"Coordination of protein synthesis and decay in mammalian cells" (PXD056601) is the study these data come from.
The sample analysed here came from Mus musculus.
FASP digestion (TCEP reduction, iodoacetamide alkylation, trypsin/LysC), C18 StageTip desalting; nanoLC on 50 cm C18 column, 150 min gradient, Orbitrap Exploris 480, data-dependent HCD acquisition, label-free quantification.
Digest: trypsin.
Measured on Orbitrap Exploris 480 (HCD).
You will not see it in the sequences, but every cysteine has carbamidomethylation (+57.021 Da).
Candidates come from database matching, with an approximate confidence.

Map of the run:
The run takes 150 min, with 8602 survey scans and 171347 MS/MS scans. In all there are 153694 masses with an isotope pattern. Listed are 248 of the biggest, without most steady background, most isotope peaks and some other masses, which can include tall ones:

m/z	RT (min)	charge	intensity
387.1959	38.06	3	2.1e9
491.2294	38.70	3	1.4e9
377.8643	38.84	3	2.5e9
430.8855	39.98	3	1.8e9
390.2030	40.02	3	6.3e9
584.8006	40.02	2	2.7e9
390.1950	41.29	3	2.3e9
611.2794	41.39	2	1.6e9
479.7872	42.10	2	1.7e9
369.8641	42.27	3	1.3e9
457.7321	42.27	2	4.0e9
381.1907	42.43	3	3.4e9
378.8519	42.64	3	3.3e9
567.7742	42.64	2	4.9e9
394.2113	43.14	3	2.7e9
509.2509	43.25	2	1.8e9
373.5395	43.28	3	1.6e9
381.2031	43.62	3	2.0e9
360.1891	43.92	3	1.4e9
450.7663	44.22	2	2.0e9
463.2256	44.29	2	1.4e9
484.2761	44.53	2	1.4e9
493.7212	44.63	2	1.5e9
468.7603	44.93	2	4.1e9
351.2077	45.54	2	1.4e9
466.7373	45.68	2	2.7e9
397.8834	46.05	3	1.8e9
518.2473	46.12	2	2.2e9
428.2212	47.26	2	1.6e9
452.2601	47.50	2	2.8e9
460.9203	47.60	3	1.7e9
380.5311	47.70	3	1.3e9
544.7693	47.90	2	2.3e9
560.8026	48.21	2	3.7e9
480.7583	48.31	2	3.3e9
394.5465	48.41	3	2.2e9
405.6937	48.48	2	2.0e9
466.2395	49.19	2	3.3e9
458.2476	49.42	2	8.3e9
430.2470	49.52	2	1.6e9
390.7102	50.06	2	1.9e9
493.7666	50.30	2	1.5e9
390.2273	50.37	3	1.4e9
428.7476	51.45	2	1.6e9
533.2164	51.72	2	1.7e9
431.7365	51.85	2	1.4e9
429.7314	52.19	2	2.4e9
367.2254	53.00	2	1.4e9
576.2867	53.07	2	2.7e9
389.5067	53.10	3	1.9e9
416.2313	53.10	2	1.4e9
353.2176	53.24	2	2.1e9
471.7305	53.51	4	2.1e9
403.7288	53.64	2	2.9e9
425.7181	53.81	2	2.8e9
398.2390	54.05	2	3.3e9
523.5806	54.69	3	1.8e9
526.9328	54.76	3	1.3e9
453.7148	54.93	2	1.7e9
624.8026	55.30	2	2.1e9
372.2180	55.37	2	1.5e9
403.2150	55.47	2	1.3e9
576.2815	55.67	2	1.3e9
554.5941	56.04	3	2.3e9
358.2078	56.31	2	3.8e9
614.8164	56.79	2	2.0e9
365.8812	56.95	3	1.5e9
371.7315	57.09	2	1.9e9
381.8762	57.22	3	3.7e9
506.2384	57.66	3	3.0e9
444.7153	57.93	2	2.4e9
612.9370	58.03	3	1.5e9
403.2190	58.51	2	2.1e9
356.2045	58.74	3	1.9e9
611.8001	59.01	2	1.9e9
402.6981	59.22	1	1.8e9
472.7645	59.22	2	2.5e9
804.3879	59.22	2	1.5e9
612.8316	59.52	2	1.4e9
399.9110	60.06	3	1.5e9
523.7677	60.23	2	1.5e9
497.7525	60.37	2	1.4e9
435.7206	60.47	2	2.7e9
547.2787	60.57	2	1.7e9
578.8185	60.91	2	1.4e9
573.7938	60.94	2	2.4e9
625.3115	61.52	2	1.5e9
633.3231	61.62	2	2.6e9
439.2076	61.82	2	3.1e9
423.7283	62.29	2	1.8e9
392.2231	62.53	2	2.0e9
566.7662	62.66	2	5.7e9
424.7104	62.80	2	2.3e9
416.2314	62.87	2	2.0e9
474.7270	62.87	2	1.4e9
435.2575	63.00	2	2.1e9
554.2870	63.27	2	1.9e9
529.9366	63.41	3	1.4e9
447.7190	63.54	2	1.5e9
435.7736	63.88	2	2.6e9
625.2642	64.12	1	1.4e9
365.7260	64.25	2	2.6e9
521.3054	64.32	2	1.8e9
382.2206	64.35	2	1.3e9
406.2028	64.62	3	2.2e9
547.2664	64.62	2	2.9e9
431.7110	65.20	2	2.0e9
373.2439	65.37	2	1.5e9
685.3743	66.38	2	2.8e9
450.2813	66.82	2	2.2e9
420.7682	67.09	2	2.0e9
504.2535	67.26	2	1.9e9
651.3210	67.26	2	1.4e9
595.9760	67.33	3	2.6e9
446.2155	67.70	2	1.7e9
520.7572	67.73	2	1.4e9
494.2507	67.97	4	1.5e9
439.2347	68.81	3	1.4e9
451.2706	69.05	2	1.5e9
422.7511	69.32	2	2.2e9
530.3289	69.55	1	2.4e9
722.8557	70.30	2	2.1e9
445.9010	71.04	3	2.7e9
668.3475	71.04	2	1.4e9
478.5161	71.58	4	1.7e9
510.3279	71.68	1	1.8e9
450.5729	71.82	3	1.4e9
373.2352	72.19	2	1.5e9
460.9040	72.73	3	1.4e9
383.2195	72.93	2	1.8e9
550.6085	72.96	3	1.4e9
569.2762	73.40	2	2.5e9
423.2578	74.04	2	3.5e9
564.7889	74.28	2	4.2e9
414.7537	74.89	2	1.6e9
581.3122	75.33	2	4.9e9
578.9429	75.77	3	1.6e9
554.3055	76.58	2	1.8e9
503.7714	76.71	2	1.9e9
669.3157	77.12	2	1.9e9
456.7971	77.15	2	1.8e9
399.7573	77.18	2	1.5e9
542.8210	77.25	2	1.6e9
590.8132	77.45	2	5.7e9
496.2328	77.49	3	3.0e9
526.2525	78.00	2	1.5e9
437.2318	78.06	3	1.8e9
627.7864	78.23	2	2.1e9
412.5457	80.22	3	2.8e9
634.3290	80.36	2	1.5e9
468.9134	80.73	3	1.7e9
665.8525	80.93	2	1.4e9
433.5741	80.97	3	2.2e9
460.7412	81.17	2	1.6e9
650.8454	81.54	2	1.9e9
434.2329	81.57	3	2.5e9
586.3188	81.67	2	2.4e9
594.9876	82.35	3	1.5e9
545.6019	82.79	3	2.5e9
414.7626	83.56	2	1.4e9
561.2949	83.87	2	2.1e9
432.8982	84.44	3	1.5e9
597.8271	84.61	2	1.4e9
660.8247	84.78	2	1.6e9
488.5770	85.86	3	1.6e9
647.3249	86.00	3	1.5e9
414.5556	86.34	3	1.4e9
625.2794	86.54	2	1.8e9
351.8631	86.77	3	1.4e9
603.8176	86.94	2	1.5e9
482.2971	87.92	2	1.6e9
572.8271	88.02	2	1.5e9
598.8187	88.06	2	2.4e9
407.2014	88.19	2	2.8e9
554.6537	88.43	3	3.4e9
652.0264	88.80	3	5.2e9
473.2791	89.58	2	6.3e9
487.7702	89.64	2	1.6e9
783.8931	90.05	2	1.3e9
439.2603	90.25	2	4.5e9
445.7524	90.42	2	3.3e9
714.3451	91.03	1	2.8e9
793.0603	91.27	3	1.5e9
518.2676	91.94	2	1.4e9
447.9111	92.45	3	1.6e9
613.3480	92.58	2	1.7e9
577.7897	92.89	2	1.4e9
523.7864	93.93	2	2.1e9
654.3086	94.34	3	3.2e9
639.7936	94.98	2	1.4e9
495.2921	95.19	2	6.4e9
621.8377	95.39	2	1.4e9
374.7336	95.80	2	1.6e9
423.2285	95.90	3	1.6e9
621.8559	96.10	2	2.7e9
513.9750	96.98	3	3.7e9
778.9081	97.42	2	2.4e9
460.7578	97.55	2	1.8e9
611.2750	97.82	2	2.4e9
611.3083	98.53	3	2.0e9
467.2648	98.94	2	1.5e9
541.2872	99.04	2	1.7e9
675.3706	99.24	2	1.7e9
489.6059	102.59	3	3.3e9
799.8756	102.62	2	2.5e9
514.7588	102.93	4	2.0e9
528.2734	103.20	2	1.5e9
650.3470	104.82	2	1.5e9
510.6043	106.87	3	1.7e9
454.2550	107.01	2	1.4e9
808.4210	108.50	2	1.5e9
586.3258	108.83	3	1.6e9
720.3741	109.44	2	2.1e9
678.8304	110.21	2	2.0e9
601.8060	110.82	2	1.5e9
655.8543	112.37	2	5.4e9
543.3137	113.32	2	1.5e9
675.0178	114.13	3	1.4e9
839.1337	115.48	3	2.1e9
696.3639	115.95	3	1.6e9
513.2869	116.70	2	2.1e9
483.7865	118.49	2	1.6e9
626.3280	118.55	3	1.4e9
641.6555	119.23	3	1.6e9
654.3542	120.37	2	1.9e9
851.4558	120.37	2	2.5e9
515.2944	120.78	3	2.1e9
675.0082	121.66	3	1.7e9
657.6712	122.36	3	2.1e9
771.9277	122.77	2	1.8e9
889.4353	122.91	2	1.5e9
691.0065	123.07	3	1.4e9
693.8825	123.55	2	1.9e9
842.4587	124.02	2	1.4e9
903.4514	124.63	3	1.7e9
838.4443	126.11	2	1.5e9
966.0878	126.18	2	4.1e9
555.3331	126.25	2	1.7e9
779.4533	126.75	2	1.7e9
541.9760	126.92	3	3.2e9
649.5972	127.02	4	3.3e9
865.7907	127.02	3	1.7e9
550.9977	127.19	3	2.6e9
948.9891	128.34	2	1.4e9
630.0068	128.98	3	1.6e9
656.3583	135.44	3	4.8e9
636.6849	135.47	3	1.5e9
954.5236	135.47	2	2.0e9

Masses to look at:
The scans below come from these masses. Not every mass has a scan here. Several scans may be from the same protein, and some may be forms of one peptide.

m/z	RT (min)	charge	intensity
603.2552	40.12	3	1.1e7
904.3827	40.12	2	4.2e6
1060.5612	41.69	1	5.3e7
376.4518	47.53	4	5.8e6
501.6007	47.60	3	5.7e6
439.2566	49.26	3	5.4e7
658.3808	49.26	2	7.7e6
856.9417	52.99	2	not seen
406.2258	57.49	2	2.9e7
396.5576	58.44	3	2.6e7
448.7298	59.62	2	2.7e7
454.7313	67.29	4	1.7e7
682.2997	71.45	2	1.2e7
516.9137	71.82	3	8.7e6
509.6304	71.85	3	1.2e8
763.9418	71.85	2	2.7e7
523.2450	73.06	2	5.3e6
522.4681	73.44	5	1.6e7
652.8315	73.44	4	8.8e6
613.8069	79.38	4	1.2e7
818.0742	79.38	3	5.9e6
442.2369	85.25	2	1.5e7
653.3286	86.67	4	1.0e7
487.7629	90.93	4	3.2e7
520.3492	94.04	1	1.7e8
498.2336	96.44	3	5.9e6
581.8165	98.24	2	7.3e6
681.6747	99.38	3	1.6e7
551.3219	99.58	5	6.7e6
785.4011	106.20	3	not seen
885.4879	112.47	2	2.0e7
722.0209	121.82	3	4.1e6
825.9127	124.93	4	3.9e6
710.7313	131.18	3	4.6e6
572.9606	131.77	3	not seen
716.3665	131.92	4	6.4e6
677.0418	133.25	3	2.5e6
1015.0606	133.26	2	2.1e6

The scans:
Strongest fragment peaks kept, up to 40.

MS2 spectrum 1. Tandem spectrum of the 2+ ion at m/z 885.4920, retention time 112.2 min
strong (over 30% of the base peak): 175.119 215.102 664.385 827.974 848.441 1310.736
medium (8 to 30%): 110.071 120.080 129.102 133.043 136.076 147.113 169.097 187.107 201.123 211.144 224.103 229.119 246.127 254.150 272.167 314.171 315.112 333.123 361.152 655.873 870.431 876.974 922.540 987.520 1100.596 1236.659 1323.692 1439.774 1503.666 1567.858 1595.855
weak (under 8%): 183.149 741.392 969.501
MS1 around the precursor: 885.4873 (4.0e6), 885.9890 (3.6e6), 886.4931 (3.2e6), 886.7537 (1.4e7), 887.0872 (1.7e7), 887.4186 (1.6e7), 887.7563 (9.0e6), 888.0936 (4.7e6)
Fragment annotation: 175.119 = y1 | 848.441 = y6 | 664.385 = y10++ | 827.974 = y13++ | 215.102 = b2 | 314.171 = b3 | 922.540 = b8 | 1595.855 = b13 | 987.520 = y7-NH3 | 1100.596 = y8-NH3 | 1310.736 = y10-NH3 | 655.873 = y10-NH3++ | 1439.774 = y11-NH3 | 187.107 = a2 | 1567.858 = a13 | 876.974 = p-NH3++ | 183.149 = internal PL-CO | 201.123 = internal VE-CO | 211.144 = internal PL | 229.119 = internal VE | 136.076 = imm(Y)
Leading candidate: DVVEPLLRPQWYVR
Match probability: 90%
Source protein: Valine--tRNA ligase (Vars1, Q9Z1Q9)

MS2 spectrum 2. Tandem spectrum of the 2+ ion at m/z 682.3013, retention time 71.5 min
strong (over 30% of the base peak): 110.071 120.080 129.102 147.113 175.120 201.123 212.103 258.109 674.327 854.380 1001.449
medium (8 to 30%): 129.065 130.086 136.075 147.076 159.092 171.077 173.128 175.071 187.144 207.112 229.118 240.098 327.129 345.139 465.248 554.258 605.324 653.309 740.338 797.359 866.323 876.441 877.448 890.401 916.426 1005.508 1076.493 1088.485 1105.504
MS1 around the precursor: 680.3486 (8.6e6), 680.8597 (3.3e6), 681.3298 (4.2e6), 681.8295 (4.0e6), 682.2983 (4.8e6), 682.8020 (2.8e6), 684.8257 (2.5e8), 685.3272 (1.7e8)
Fragment annotation: 175.120 = y1 | 674.327 = y5 | 890.401 = y7 | 1076.493 = y8 | 159.092 = imm(W)
Leading candidate: TGEWSEPICER
Match probability: 90%
Source protein: Interleukin-10 receptor subunit beta (Il10rb, Q61190)

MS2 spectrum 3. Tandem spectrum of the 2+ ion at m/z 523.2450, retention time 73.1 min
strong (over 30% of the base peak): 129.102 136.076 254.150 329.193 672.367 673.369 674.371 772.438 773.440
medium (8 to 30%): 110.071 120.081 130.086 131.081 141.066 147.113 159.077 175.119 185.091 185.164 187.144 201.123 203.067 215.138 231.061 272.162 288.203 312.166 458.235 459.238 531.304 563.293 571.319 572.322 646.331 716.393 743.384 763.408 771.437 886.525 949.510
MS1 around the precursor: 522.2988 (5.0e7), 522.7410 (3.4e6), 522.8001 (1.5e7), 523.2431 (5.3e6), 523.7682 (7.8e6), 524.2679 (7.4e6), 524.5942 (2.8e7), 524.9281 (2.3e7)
Fragment annotation: 175.119 = y1 | 531.304 = y4 | 646.331 = y5 | 743.384 = y6 | 231.061 = b2 | 203.067 = a2
Leading candidate: DDAPDWVAR selected as M+1
Match probability: 90%
Source protein: Amidophosphoribosyltransferase (Ppat, Q8CIH9)

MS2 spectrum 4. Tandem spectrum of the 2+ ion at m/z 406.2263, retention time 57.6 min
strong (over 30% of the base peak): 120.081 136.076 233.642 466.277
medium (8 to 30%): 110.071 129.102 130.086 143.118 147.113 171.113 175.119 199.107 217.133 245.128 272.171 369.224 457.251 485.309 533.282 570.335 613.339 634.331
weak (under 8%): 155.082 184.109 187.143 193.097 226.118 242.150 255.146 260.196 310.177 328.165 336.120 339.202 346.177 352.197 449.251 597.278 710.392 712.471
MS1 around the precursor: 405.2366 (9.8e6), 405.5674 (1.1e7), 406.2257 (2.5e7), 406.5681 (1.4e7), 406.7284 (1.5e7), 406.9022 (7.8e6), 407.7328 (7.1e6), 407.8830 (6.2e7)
Fragment annotation: 175.119 = y1 | 272.171 = y2 | 369.224 = y3 | 466.277 = y4 | 233.642 = y4++ | 613.339 = y5 | 710.392 = y6 | 199.107 = b2 | 346.177 = b3 | 255.146 = y2-NH3 | 352.197 = y3-NH3 | 449.251 = y4-NH3 | 328.165 = b3-H2O | 171.113 = a2 | 217.133 = internal PF-CO | 245.128 = internal PF | 120.081 = imm(F)
Leading candidate: TPFPPPR
Match probability: 99%
Source protein: Valine--tRNA ligase (Vars1, Q9Z1Q9)

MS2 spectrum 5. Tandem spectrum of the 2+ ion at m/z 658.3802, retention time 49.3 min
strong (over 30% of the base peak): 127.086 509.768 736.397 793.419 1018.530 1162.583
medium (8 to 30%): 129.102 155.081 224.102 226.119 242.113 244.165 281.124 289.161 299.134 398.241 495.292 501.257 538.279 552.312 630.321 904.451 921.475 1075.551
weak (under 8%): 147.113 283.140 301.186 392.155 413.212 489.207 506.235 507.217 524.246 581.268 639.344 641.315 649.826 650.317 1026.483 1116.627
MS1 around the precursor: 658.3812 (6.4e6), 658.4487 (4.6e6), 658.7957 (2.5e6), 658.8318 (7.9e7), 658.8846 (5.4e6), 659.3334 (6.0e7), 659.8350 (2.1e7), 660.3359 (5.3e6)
Fragment annotation: 147.113 = y1 | 1116.627 = y10 | 301.186 = b3 | 129.102 = y1-H2O | 501.257 = y4-H2O
Leading candidate: KATVNLLGDEKK
Match probability: 90%
Source protein: Receptor expression-enhancing protein (Reep5, G3X8R0)
Further peaks fit a co-eluting peptide: GPSGPQGPSGPPGPK [z=2] - 155.081 = b2 | 242.113 = b3 | 244.165 = y2 | 299.134 = b4 | 398.241 = y4 | 495.292 = y5 | 524.246 = b6 | 552.312 = y6 | 581.268 = b7 | 639.344 = y7 | 736.397 = y8 | 793.419 = y9 | 921.475 = y10 | 1018.530 = y11 | 1075.551 = y12 | 1162.583 = y13

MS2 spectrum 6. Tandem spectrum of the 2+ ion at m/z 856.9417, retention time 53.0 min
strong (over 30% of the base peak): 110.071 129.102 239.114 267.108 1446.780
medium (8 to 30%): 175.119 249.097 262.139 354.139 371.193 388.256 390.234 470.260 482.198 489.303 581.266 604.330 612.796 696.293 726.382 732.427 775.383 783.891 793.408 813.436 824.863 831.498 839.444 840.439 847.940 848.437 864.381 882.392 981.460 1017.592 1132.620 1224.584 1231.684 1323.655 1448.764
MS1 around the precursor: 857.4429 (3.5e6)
Fragment annotation: 262.139 = y2 | 390.234 = y3 | 489.303 = y4 | 604.330 = y5 | 732.427 = y6 | 831.498 = y7 | 1017.592 = y9 | 1132.620 = y10 | 1231.684 = y11 | 1446.780 = y13 | 267.108 = b2 | 354.139 = b3 | 482.198 = b4 | 581.266 = b5 | 696.293 = b6 | 882.392 = b8 | 981.460 = b9 | 1224.584 = b11 | 612.796 = b11++ | 1323.655 = b12 | 726.382 = b13++ | 783.891 = b14++ | 129.102 = y1-H2O | 249.097 = b2-H2O | 864.381 = b8-H2O | 775.383 = b14-NH3++ | 239.114 = a2 | 847.940 = p-H2O++ | 848.437 = p-NH3++ | 110.071 = imm(H)
Leading candidate: HESQVDSVVKDVKDK
Match probability: 99%
Source protein: Receptor expression-enhancing protein (Reep5, G3X8R0)

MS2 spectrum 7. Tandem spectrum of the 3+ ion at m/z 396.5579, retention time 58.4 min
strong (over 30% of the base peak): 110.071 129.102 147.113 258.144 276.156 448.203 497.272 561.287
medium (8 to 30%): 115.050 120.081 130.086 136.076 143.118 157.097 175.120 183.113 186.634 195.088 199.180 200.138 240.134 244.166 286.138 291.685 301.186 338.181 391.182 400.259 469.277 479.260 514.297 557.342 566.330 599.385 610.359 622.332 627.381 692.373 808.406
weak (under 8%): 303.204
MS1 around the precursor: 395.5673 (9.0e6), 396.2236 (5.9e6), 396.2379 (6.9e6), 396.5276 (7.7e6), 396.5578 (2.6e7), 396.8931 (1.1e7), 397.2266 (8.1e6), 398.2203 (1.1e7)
Fragment annotation: 147.113 = y1 | 276.156 = y2 | 391.182 = y3 | 448.203 = y4 | 561.287 = y5 | 200.138 = b2 | 301.186 = b3 | 400.259 = b4 | 514.297 = b5 | 627.381 = b6 | 129.102 = y1-H2O | 130.086 = y1-NH3 | 258.144 = y2-H2O | 183.113 = b2-NH3 | 497.272 = b5-NH3 | 610.359 = b6-NH3 | 599.385 = a6 | 286.138 = internal LGD
Leading candidate: KATVNLLGDEK
Match probability: 99%
Source protein: Receptor expression-enhancing protein (Reep5, G3X8R0)

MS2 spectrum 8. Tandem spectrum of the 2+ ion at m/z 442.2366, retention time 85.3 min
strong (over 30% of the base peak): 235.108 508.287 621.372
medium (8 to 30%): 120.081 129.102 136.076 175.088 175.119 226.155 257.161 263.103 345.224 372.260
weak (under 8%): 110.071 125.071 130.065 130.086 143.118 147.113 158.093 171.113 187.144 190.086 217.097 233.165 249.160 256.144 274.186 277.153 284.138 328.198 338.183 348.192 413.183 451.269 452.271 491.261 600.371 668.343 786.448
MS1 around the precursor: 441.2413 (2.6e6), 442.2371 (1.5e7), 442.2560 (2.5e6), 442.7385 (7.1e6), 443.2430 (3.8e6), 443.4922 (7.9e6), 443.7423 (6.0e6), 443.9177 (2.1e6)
Fragment annotation: 175.119 = y1 | 274.186 = y2 | 345.224 = y3 | 508.287 = y4 | 621.372 = y5 | 263.103 = b2 | 158.093 = y1-NH3 | 257.161 = y2-NH3 | 328.198 = y3-NH3 | 491.261 = y4-NH3 | 235.108 = a2 | 348.192 = a3 | 143.118 = internal AV-CO | 171.113 = internal AV | 249.160 = internal IY-CO | 277.153 = internal IY | 120.081 = imm(F) | 136.076 = imm(Y)
Leading candidate: DFIYAVR
Match probability: 99%
Source protein: Amidophosphoribosyltransferase (Ppat, Q8CIH9)

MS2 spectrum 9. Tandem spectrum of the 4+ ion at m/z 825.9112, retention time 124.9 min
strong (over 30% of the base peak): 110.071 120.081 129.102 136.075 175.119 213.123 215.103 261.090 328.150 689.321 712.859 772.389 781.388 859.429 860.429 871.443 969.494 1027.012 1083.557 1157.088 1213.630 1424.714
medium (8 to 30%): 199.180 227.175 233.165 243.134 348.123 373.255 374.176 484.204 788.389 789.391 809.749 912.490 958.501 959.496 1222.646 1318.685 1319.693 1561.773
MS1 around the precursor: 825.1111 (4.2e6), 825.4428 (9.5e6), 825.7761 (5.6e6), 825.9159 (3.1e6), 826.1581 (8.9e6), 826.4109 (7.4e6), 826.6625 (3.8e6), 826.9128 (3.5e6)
Fragment annotation: 175.119 = y1 | 373.255 = y3 | 912.490 = y8 | 1424.714 = y13 | 712.859 = y13++ | 1561.773 = y14 | 781.388 = y14++ | 969.494 = y17++ | 1027.012 = y18++ | 1083.557 = y19++ | 1157.088 = y20++ | 1213.630 = y21++ | 213.123 = b2 | 328.150 = b3 | 772.389 = y14-H2O++ | 484.204 = b5-H2O | 199.180 = internal LL-CO | 215.103 = internal VD | 227.175 = internal LL | 243.134 = internal EL | 261.090 = internal ME | 348.123 = internal SME | 374.176 = internal MEL | 110.071 = imm(H) | 120.081 = imm(F)
Leading candidate: [Acetyl]-AVDSSMELLFLDTFKHPSAEQSSHIDVVR
Match probability: 90%
Source protein: Protein virilizer homolog (Virma, A2AIV2)
Further peaks fit a co-eluting peptide: LPPLPVTPGMEGAGVVVAVGEGVGDR [z=3] - 689.321 = y7 | 788.389 = y8 | 859.429 = y9 | 958.501 = y10

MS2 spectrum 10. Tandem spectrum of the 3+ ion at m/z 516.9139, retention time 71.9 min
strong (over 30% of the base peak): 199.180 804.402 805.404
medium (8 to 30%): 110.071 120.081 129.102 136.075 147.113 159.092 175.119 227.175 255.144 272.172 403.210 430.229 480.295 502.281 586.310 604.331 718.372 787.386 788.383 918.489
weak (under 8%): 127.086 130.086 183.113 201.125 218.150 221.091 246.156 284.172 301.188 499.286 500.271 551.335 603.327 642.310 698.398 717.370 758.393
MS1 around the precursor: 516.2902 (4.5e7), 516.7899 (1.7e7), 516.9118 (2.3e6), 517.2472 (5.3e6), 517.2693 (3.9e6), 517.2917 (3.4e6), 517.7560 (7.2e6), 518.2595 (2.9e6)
Fragment annotation: 147.113 = y1 | 301.188 = y3 | 129.102 = y1-H2O | 130.086 = y1-NH3 | 159.092 = imm(W)
Leading candidate: SCENAIVCWKPGK
Match probability: 35%
Source protein: Polycomb protein EED (Eed, Q921E6), if the peptide is right
Further peaks fit a co-eluting peptide: LLSNTVMPR [z=2] - 175.119 = y1 | 227.175 = b2 | 272.172 = y2 | 403.210 = y3 | 502.281 = y4 | 603.327 = y5 | 717.370 = y6 | 804.402 = y7

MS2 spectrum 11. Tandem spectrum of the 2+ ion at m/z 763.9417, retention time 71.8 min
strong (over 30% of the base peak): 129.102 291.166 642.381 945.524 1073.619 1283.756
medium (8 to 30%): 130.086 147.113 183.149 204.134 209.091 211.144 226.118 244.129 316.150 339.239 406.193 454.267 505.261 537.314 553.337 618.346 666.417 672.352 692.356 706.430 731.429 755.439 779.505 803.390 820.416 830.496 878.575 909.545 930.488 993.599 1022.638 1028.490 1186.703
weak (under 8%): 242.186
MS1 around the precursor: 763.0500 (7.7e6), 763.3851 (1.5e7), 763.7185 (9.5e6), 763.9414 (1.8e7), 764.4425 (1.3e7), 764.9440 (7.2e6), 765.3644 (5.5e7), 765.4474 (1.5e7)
Fragment annotation: 147.113 = y1 | 204.134 = y2 | 291.166 = y3 | 406.193 = y4 | 505.261 = y5 | 618.346 = y6 | 731.429 = y7 | 830.496 = y8 | 945.524 = y9 | 1073.619 = y10 | 537.314 = y10++ | 1186.703 = y11 | 1283.756 = y12 | 642.381 = y12++ | 706.430 = y13++ | 244.129 = b2 | 454.267 = b4 | 909.545 = b8 | 129.102 = y1-H2O | 130.086 = y1-NH3 | 226.118 = b2-H2O | 183.149 = internal PL-CO | 211.144 = internal PL | 242.186 = internal LK | 339.239 = internal KPL | 553.337 = internal PLKDV | 666.417 = internal PLKDVI
Leading candidate: DKPLKDVIIVDSGK
Match probability: 99%
Source protein: Peptidyl-prolyl cis-trans isomerase B (Ppib, P24369)
Further peaks fit a co-eluting peptide: SDILKDPPSEANSIQSANATTK [z=3] - 316.150 = b3 | 672.352 = b6 | 692.356 = y7 | 820.416 = y8

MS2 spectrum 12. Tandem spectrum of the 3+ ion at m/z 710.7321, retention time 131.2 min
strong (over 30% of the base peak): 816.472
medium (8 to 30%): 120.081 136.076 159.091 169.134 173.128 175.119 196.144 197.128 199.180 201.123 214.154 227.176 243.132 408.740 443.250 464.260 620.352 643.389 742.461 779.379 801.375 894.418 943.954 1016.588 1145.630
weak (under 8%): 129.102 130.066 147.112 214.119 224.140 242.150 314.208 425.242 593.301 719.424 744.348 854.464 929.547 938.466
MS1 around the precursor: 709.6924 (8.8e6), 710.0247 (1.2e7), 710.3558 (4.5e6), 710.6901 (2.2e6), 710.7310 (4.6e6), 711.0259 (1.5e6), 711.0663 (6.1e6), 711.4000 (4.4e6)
Fragment annotation: 175.119 = y1 | 620.352 = y5 | 719.424 = y6 | 816.472 = y7 | 408.740 = y7++ | 1016.588 = y9 | 1145.630 = y10 | 201.123 = b2 | 314.208 = b3 | 443.250 = b4 | 425.242 = b4-H2O | 854.464 = b9-H2O | 173.128 = a2 | 169.134 = internal PV-CO | 197.128 = internal PV | 199.180 = internal II-CO | 214.119 = internal VN | 227.176 = internal II | 243.132 = internal IE | 120.081 = imm(F)
Leading candidate: SIIEIASTGIESLPVNFALR
Match probability: 99%
Source protein: Tripartite motif-containing protein 59 (Trim59, Q922Y2)

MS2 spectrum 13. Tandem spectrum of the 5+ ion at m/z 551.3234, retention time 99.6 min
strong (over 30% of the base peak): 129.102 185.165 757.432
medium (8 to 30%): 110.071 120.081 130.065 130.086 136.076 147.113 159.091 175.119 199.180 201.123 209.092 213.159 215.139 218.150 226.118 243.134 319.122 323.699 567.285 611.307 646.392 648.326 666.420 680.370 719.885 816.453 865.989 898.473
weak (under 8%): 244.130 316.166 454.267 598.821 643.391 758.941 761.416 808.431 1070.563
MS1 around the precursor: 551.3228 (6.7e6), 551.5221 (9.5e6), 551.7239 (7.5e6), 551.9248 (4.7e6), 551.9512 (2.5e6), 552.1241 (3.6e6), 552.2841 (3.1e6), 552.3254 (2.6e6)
Relative to scan 11, this peptide measures about 1225.71 Da heavier. Shared peaks include scan 11's b2, b4 and y1.
Fragment annotation: 147.113 = y1 | 218.150 = y2 | 646.392 = y6 | 323.699 = y6++ | 758.941 = y14++ | 816.453 = y15++ | 865.989 = y16++ | 244.130 = b2 | 454.267 = b4 | 129.102 = y1-H2O | 130.086 = y1-NH3 | 201.123 = y2-NH3 | 226.118 = b2-H2O | 316.166 = internal PFA | 666.420 = internal PLKDVI | 120.081 = imm(F)
Leading candidate: DKPLKDVIIVDSGKIEVEKPFAIAK
Match probability: 90%
Source protein: Peptidyl-prolyl cis-trans isomerase B (Ppib, P24369)
Further peaks fit a co-eluting peptide: IDAFHYVQLGTAYR [z=3] - 175.119 = y1 | 567.285 = y5 | 680.370 = y6 | 808.431 = y7 | 1070.563 = y9

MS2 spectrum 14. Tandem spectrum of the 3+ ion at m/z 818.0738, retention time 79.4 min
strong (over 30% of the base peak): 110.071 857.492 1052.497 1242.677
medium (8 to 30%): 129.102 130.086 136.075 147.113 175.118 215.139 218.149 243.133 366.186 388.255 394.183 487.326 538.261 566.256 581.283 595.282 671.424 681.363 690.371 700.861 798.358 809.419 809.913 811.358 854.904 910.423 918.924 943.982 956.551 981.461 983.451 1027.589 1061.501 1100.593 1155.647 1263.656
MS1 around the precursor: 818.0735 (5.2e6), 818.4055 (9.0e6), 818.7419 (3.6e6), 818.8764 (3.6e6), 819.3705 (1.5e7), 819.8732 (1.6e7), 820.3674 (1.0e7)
Fragment annotation: 147.113 = y1 | 218.149 = y2 | 388.255 = y4 | 487.326 = y5 | 1100.593 = y10 | 1263.656 = y11 | 700.861 = y12++ | 943.982 = y18++ | 243.133 = b2 | 566.256 = b5 | 811.358 = b8 | 910.423 = b9 | 981.461 = b10 | 1052.497 = b11 | 595.282 = b12++ | 798.358 = b15++ | 854.904 = b16++ | 918.924 = b17++ | 983.451 = b18++ | 1061.501 = b20++ | 129.102 = y1-H2O | 130.086 = y1-NH3 | 215.139 = a2 | 538.261 = a5 | 110.071 = imm(H) | 136.075 = imm(Y)
Leading candidate: LEEGHSSAVAAHYNELQEVGLAK
Match probability: 99%
Source protein: mRNA cap guanine-N(7) methyltransferase (Rnmt, Q9D0L8)

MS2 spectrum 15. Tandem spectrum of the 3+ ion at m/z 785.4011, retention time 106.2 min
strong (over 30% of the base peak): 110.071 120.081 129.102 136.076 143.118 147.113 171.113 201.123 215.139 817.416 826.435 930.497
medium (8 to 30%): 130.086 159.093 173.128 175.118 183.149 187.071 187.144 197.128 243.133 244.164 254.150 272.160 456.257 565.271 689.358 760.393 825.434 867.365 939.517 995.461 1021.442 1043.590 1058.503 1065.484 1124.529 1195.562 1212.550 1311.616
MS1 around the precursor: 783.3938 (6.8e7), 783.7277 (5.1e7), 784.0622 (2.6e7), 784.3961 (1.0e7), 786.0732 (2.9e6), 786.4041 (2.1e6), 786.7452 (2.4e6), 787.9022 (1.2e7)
Fragment annotation: 175.118 = y1 | 689.358 = y6 | 760.393 = y7 | 817.416 = y8 | 930.497 = y9 | 1043.590 = y10 | 1065.484 = b11 | 1212.550 = b12 | 1311.616 = b13 | 120.081 = imm(F)
Leading candidate: KPSGPEPEADGFVLLGATANEVR
Match probability: 90%
Source protein: UMAP1-MVP12 associated (UMA) domain containing 1 (Umad1, E0CX23)

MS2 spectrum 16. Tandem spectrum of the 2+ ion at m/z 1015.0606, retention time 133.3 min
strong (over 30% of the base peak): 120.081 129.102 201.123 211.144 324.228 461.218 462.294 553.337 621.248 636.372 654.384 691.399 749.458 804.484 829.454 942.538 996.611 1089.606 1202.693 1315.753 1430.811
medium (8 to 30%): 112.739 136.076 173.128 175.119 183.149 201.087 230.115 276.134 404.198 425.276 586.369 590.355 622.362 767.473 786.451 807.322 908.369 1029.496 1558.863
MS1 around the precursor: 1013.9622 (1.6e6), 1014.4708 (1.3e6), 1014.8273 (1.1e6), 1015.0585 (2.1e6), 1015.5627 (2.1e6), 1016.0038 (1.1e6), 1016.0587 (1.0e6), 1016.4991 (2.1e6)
Fragment annotation: 175.119 = y1 | 586.369 = y5 | 829.454 = y7 | 942.538 = y8 | 1089.606 = y9 | 1202.693 = y10 | 1430.811 = y12 | 1558.863 = y13 | 230.115 = b3 | 120.081 = imm(F)
Leading candidate: AASLQQDLLFLQDQLGLR
Match probability: 99%
Source protein: HAUS augmin-like complex subunit 5 (Haus5, Q9D786)

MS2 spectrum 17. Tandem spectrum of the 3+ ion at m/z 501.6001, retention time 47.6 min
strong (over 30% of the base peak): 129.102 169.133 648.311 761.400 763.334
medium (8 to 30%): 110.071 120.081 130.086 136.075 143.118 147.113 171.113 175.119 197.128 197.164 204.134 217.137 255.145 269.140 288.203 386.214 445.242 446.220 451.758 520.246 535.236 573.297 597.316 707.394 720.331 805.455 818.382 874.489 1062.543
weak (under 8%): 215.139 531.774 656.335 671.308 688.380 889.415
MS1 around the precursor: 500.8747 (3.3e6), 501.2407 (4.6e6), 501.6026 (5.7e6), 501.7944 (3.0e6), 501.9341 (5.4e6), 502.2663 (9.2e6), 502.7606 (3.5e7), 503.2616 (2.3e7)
Fragment annotation: 147.113 = y1 | 1062.543 = y9 | 531.774 = y9++ | 129.102 = y1-H2O | 130.086 = y1-NH3 | 217.137 = a2
Leading candidate: LMPVSDVNDKEKK
Match probability: 60%
Source protein: Amidophosphoribosyltransferase (Ppat, Q8CIH9), if the peptide is right

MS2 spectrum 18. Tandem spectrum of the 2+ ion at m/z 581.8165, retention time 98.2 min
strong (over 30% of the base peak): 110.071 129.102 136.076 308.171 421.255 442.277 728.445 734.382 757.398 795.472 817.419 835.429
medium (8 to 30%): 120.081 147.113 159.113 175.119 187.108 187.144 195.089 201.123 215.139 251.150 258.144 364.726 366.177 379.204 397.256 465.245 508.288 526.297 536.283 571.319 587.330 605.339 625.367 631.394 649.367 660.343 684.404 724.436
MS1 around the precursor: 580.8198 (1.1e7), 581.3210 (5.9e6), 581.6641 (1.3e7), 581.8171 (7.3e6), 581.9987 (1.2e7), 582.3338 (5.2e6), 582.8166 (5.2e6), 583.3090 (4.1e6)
Fragment annotation: 175.119 = y1 | 631.394 = y5 | 728.445 = y6 | 364.726 = y6++ | 120.081 = imm(F) | 136.076 = imm(Y)
Leading candidate: AAYEPPVLFR
Match probability: 90%
Source protein: Biogenesis of lysosome-related organelles complex 1 subunit 4 (Bloc1s4, Q8VED2)
Further peaks fit a co-eluting peptide: HGLLPSETIAVVEHIK [z=3] - 147.113 = y1 | 195.089 = b2 | 308.171 = b3 | 397.256 = y3 | 421.255 = b4 | 526.297 = y4 | 605.339 = b6 | 625.367 = y5 | 724.436 = y6 | 734.382 = b7 | 795.472 = y7 | 835.429 = b8

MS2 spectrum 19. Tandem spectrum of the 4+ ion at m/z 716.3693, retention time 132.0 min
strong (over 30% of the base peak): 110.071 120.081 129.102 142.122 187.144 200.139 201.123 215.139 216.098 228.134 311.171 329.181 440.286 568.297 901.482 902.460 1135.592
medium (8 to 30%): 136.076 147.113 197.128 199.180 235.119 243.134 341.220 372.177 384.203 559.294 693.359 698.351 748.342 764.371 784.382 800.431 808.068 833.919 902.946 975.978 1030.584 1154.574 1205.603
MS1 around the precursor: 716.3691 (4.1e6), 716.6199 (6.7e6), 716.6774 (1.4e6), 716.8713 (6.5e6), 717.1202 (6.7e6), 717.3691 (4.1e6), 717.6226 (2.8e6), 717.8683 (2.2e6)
Fragment annotation: 147.113 = y1 | 440.286 = y4 | 800.431 = y7 | 901.482 = y8 | 1135.592 = y10 | 568.297 = y10++ | 784.382 = y14++ | 833.919 = y15++ | 975.978 = y17++ | 215.139 = b2 | 329.181 = b3 | 129.102 = y1-H2O | 559.294 = y10-H2O++ | 197.128 = b2-H2O | 311.171 = b3-H2O | 187.144 = a2 | 200.139 = internal NL-CO | 216.098 = internal TN | 228.134 = internal NL | 235.119 = internal PH | 243.134 = internal LE | 341.220 = internal NLL | 372.177 = internal LEE | 384.203 = internal VFH | 110.071 = imm(H) | 120.081 = imm(F)
Leading candidate: LTNLLEEVFHVMETAPHTMTQPPVK
Match probability: 99%
Source protein: Protein virilizer homolog (Virma, A2AIV2)

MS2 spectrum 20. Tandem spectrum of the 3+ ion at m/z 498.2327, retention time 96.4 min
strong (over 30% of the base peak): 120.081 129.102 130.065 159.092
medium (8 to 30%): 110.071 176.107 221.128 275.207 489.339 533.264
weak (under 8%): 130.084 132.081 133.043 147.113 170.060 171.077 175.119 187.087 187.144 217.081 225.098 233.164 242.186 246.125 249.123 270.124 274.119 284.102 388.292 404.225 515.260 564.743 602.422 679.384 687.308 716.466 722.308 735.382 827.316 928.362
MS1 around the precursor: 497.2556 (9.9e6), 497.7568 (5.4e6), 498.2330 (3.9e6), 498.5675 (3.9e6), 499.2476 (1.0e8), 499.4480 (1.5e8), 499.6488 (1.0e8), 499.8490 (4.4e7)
Fragment annotation: 175.119 = y1 | 404.225 = y4 | 533.264 = y5 | 225.098 = b2 | 687.308 = b6 | 515.260 = y5-H2O | 110.071 = imm(H) | 120.081 = imm(F) | 133.043 = imm(C(cam))
Leading candidate: SHSIFDCLESAAR
Match probability: 90%
Source protein: U5 small nuclear ribonucleoprotein TSSC4 (Tssc4, Q9JHE7)

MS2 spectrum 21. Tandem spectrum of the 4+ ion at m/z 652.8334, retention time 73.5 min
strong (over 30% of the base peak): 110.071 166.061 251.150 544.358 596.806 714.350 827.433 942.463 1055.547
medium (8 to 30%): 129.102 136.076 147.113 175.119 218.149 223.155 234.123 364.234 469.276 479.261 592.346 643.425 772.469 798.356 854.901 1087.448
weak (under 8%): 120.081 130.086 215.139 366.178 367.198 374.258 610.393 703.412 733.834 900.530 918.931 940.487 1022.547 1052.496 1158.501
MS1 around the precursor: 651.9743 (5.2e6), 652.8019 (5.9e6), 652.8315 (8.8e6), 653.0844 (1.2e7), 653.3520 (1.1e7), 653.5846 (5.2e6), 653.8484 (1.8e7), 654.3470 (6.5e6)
Relative to scan 14, the neutral mass is about 156.10 Da heavier. Shared peaks include that scan's b11, b15++, b16++ and b17++. Moved by the same mass: scan 14's y2 to 374.258 (y3 here), y4 to 544.358 (y5 here), y5 to 643.425 (y6 here).
Fragment annotation: 175.119 = y1 | 374.258 = y3 | 544.358 = y5 | 643.425 = y6 | 772.469 = y7 | 900.530 = y8 | 1052.496 = b11 | 733.834 = b14++ | 798.356 = b15++ | 854.901 = b16++ | 918.931 = b17++ | 215.139 = a2 | 110.071 = imm(H) | 136.076 = imm(Y)
Leading candidate: LEEGHSSAVAAHYNELQEVGLAKR
Match probability: 90%
Source protein: mRNA cap guanine-N(7) methyltransferase (Rnmt, Q9D0L8)

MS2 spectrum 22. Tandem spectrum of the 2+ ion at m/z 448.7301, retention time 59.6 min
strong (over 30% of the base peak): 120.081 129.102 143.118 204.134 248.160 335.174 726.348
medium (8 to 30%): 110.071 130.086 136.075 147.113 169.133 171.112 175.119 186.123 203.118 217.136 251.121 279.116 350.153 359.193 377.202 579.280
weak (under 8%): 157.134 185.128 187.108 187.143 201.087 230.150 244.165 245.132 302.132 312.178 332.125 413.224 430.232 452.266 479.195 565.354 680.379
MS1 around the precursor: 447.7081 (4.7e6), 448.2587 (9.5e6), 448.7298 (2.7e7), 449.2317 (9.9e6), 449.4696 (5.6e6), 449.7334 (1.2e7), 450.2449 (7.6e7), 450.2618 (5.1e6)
Fragment annotation: 147.113 = y1 | 248.160 = y2 | 377.202 = y3 | 579.280 = y5 | 726.348 = y6 | 171.112 = b2 | 129.102 = y1-H2O | 130.086 = y1-NH3 | 230.150 = y2-H2O | 359.193 = y3-H2O | 430.232 = y4-H2O | 143.118 = a2 | 201.087 = internal AE | 251.121 = internal FM-CO | 279.116 = internal FM | 302.132 = internal AET | 332.125 = internal MAE | 350.153 = internal FMA | 479.195 = internal FMAE | 120.081 = imm(F)
Leading candidate: AVFMAETK
Match probability: 99%
Source protein: Argininosuccinate lyase (Asl, Q91YI0)

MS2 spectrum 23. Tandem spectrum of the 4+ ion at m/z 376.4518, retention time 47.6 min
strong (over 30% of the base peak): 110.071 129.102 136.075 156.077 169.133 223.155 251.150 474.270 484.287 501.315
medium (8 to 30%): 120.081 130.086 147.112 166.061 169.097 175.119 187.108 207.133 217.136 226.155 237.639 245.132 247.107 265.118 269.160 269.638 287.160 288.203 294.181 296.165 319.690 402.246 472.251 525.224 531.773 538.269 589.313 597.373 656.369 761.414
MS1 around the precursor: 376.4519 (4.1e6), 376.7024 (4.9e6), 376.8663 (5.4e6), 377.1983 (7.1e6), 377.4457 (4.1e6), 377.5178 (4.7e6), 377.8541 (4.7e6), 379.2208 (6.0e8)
Fragment annotation: 147.112 = y1 | 761.414 = y6 | 531.773 = y9++ | 245.132 = b2 | 129.102 = y1-H2O | 130.086 = y1-NH3 | 217.136 = a2
Leading candidate: LMPVSDVNDKEKK
Match probability: 90%
Source protein: Amidophosphoribosyltransferase (Ppat, Q8CIH9)

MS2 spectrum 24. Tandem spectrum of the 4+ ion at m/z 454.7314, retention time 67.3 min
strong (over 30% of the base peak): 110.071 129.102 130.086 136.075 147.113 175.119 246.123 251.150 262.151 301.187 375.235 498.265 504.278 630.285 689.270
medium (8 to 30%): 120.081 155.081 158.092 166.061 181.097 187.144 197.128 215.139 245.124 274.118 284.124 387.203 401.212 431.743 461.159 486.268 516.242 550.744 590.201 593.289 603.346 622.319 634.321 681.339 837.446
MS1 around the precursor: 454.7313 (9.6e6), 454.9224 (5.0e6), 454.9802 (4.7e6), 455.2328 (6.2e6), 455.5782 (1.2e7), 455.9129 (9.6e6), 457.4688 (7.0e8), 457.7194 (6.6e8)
Fragment annotation: 175.119 = y1 | 262.151 = y2 | 375.235 = y3 | 504.278 = y4 | 603.346 = y5 | 461.159 = b3 | 590.201 = b4 | 689.270 = b5 | 550.744 = b9++ | 158.092 = y1-NH3 | 245.124 = y2-NH3 | 486.268 = y4-H2O | 155.081 = internal PG | 284.124 = internal PGE | 110.071 = imm(H) | 136.075 = imm(Y)
Leading candidate: YCHEVKPGEIVEISR
Match probability: 99%
Source protein: Amidophosphoribosyltransferase (Ppat, Q8CIH9)

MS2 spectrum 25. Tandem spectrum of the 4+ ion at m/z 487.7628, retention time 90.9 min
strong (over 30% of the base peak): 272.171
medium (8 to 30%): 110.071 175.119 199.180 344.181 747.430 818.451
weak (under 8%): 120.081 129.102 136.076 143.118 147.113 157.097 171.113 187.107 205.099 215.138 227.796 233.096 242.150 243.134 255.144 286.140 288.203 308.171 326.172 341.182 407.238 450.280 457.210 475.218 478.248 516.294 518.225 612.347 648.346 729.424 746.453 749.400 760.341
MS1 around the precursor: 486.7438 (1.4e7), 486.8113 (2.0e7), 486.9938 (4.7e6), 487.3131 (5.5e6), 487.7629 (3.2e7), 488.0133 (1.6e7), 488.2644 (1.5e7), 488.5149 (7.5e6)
Fragment annotation: 175.119 = y1 | 272.171 = y2 | 612.347 = y5 | 749.400 = y6 | 243.134 = b2 | 344.181 = b3 | 475.218 = b4 | 255.144 = y2-NH3 | 326.172 = b3-H2O | 457.210 = b4-H2O | 215.138 = a2 | 143.118 = internal LG-CO | 171.113 = internal LG | 205.099 = internal TM-CO | 233.096 = internal TM | 242.150 = internal AVA | 286.140 = internal LGD | 308.171 = internal AVH | 341.182 = internal PKD | 407.238 = internal VAVH | 110.071 = imm(H)
Leading candidate: IETMLGDVAVAVHPKDPR
Match probability: 90%
Source protein: Valine--tRNA ligase (Vars1, Q9Z1Q9)

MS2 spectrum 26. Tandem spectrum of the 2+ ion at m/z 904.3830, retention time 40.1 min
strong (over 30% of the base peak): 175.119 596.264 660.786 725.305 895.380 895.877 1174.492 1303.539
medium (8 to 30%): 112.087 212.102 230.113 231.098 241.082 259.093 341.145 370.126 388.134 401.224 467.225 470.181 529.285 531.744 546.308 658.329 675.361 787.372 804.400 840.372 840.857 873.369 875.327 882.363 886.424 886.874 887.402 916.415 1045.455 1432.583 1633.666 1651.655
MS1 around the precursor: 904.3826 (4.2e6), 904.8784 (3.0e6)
Fragment annotation: 175.119 = y1 | 546.308 = y4 | 675.361 = y5 | 804.400 = y6 | 467.225 = y7++ | 531.744 = y8++ | 596.264 = y9++ | 660.786 = y10++ | 725.305 = y11++ | 230.113 = b3 | 875.327 = b8 | 1633.666 = b14 | 401.224 = y3-NH3 | 529.285 = y4-NH3 | 658.329 = y5-NH3 | 787.372 = y6-NH3 | 916.415 = y7-NH3 | 1045.455 = y8-NH3 | 1174.492 = y9-NH3 | 1303.539 = y10-NH3 | 1432.583 = y11-NH3 | 212.102 = b3-H2O | 341.145 = b4-H2O | 470.181 = b5-H2O | 895.380 = p-H2O++ | 895.877 = p-NH3++ | 231.098 = internal TE | 241.082 = internal EE-H2O | 259.093 = internal EE | 370.126 = internal EEE-H2O | 388.134 = internal EEE | 112.087 = imm(R-NH3)
Leading candidate: AGTEEEEEEEEQSRR
Match probability: 99%
Source protein: Proteasome assembly chaperone 1 (Psmg1, Q9JK23)

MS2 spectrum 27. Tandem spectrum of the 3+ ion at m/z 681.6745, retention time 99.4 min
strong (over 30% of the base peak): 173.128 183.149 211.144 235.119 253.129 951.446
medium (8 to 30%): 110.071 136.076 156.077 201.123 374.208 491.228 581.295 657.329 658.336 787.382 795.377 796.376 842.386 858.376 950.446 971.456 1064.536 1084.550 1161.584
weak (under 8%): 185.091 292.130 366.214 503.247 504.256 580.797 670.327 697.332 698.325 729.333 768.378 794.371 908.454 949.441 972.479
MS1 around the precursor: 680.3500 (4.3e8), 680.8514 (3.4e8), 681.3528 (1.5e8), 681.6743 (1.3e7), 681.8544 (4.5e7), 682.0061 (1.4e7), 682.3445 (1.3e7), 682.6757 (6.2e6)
Fragment annotation: 491.228 = y4 | 729.333 = y6 | 858.376 = y7 | 971.456 = y8 | 1084.550 = y9 | 842.386 = b8-H2O | 768.378 = b14-NH3++ | 110.071 = imm(H)
Leading candidate: QTETSLEAVLLETHPCSK
Match probability: 90%
Source protein: Proteasome assembly chaperone 1 (Psmg1, Q9JK23)

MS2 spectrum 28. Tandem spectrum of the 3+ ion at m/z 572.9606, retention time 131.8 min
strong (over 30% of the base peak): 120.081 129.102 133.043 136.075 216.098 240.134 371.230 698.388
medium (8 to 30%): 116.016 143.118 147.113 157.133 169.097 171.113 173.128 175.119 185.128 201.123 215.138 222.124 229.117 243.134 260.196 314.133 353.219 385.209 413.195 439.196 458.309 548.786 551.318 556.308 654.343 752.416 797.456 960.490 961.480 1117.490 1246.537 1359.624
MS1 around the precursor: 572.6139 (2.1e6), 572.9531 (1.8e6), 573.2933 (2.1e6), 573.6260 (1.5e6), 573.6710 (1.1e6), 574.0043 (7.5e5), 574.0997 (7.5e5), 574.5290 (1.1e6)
Fragment annotation: 147.113 = y1 | 260.196 = y2 | 551.318 = y4 | 698.388 = y5 | 797.456 = y6 | 201.123 = b2 | 129.102 = y1-H2O | 371.230 = y3-NH3 | 173.128 = a2 | 314.133 = internal PTD | 439.196 = internal FYQ | 120.081 = imm(F) | 133.043 = imm(C(cam)) | 136.075 = imm(Y)
Leading candidate: LSPTDVFCVFYQLK
Match probability: 90%
Source protein: Proteasome assembly chaperone 1 (Psmg1, Q9JK23)

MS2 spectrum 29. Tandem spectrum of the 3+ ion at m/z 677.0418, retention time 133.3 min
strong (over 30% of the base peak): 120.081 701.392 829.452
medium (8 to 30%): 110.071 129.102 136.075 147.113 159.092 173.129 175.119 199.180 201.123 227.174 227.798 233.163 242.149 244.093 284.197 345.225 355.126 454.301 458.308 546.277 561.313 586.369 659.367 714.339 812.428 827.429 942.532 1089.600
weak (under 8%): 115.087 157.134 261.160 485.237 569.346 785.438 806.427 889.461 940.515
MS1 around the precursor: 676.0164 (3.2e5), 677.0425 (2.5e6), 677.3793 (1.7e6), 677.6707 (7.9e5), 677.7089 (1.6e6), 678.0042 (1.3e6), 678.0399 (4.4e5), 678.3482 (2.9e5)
The same neutral mass as scan 16, in a different charge state and at about the same time. The peaks in common include scan 16's y1, y5, y7, y8 and y9.
Fragment annotation: 175.119 = y1 | 345.225 = y3 | 458.308 = y4 | 586.369 = y5 | 701.392 = y6 | 829.452 = y7 | 942.532 = y8 | 1089.600 = y9 | 714.339 = b7 | 827.429 = b8 | 940.515 = b9 | 569.346 = y5-NH3 | 812.428 = y7-NH3 | 115.087 = a2 | 173.129 = internal SL-CO | 199.180 = internal LL-CO | 201.123 = internal SL | 227.174 = internal LL | 233.163 = internal LF-CO | 242.149 = internal LQ | 244.093 = internal QD | 261.160 = internal LF | 284.197 = internal LGL | 485.237 = internal LQQD | 120.081 = imm(F)
Leading candidate: AASLQQDLLFLQDQLGLR
Match probability: 99%
Source protein: HAUS augmin-like complex subunit 5 (Haus5, Q9D786)

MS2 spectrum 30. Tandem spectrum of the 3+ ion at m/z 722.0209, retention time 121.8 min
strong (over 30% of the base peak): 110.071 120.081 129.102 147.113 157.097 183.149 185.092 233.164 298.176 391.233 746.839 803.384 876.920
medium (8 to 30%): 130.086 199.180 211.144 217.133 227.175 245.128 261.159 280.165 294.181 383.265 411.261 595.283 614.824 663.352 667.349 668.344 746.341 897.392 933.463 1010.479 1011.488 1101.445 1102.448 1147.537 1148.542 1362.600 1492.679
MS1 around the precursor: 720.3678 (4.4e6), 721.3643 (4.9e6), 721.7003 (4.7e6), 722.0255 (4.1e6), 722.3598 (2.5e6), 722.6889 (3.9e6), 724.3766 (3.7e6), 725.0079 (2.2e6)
Fragment annotation: 663.352 = y6 | 614.824 = y12++ | 157.097 = b2 | 129.102 = a2 | 110.071 = imm(H) | 120.081 = imm(F)
Leading candidate: GVFMMCIPPPNVTGSLHLGH
Match probability: 45%
Could also be: KWQLYRNYCGETASLFK [15%]
The evidence is split between these peptides.
Source protein: Valine--tRNA ligase (Vars1, Q9Z1Q9), if the peptide is right

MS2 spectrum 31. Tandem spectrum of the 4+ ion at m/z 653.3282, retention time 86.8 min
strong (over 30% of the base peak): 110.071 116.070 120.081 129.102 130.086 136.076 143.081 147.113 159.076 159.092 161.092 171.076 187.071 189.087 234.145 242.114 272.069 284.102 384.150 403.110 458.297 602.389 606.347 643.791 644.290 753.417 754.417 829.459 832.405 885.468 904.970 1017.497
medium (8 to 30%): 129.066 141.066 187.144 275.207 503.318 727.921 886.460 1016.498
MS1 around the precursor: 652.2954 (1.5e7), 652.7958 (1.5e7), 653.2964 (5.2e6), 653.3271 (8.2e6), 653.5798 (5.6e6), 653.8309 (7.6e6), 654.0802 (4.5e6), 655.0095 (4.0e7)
Fragment annotation: 147.113 = y1 | 275.207 = y2 | 503.318 = y4 | 602.389 = y5 | 904.970 = y17++ | 187.071 = b2 | 129.102 = y1-H2O | 130.086 = y1-NH3 | 159.076 = a2 | 110.071 = imm(H) | 159.092 = imm(W)
Leading candidate: GETTLWNPGCDHAGIATQVVVEKK
Match probability: 90%
Source protein: Valine--tRNA ligase (Vars1, Q9Z1Q9)

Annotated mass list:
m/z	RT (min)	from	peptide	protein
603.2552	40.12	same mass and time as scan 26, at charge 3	AGTEEEEEEEEQSRR	Psmg1
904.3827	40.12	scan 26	AGTEEEEEEEEQSRR	Psmg1
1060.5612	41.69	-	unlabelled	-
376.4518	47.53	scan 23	LMPVSDVNDKEKK	Ppat
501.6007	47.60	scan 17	LMPVSDVNDKEKK (uncertain)	Ppat, if the peptide is right
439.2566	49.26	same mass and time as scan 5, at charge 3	KATVNLLGDEKK	Reep5
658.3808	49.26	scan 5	KATVNLLGDEKK	Reep5
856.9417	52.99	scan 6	HESQVDSVVKDVKDK	Reep5
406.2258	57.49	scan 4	TPFPPPR	Vars1
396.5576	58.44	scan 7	KATVNLLGDEK	Reep5
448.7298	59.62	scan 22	AVFMAETK	Asl
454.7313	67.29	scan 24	YCHEVKPGEIVEISR	Ppat
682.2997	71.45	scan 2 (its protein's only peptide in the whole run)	TGEWSEPICER	Il10rb (rests on one peptide)
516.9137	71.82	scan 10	SCENAIVCWKPGK (only a guess)	Eed, if the peptide is right
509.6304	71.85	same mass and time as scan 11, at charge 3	DKPLKDVIIVDSGK	Ppib
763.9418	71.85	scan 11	DKPLKDVIIVDSGK	Ppib
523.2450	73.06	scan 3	DDAPDWVAR selected as M+1	Ppat
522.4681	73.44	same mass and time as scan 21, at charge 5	LEEGHSSAVAAHYNELQEVGLAKR	Rnmt
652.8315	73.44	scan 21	LEEGHSSAVAAHYNELQEVGLAKR	Rnmt
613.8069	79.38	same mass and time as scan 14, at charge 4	LEEGHSSAVAAHYNELQEVGLAK	Rnmt
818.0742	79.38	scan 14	LEEGHSSAVAAHYNELQEVGLAK	Rnmt
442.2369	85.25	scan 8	DFIYAVR	Ppat
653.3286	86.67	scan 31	GETTLWNPGCDHAGIATQVVVEKK	Vars1
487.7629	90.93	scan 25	IETMLGDVAVAVHPKDPR	Vars1
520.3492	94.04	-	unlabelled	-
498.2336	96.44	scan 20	SHSIFDCLESAAR	Tssc4
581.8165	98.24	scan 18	AAYEPPVLFR	Bloc1s4
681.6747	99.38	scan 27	QTETSLEAVLLETHPCSK	Psmg1
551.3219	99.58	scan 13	DKPLKDVIIVDSGKIEVEKPFAIAK	Ppib
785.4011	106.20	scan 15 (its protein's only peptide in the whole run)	KPSGPEPEADGFVLLGATANEVR	Umad1 (rests on one peptide)
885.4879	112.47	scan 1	DVVEPLLRPQWYVR	Vars1
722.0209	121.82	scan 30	GVFMMCIPPPNVTGSLHLGH (only a guess)	Vars1, if the peptide is right
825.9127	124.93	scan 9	[Acetyl]-AVDSSMELLFLDTFKHPSAEQSSHIDVVR	Virma
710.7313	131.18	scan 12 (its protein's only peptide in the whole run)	SIIEIASTGIESLPVNFALR	Trim59 (rests on one peptide)
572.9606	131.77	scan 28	LSPTDVFCVFYQLK	Psmg1
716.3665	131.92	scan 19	LTNLLEEVFHVMETAPHTMTQPPVK	Virma
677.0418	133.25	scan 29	AASLQQDLLFLQDQLGLR	Haus5
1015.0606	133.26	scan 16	AASLQQDLLFLQDQLGLR	Haus5

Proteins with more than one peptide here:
- Scans 1, 4, 25 and 31: 4 peptides of Valine--tRNA ligase (Vars1, Q9Z1Q9). These scans cover residues 50-56, 371-394, 537-554 and 667-680 of its 1263 residues. Scan 30 may belong here too.
- Scans 3, 8, 23 and 24: 4 peptides of Amidophosphoribosyltransferase (Ppat, Q8CIH9). These scans cover residues 164-172, 192-198, 211-223 and 246-260 of its 517 residues. Scan 17 may belong here too.
- Scans 5, 6 and 7: 3 peptides of Receptor expression-enhancing protein (Reep5, G3X8R0). These scans cover residues 148-162 and 176-187 of its 189 residues.
- Scans 9 and 19: 2 peptides of Protein virilizer homolog (Virma, A2AIV2). These scans cover residues 2-30 and 627-651 of its 1811 residues.
- Scans 11 and 13: 2 peptides of Peptidyl-prolyl cis-trans isomerase B (Ppib, P24369). These scans cover residues 191-215 of its 216 residues.
- Scans 14 and 21: 2 peptides of mRNA cap guanine-N(7) methyltransferase (Rnmt, Q9D0L8). These scans cover residues 130-153 of its 465 residues.
- Scans 26, 27 and 28: 3 peptides of Proteasome assembly chaperone 1 (Psmg1, Q9JK23). These scans cover residues 16-30, 54-71 and 115-128 of its 289 residues.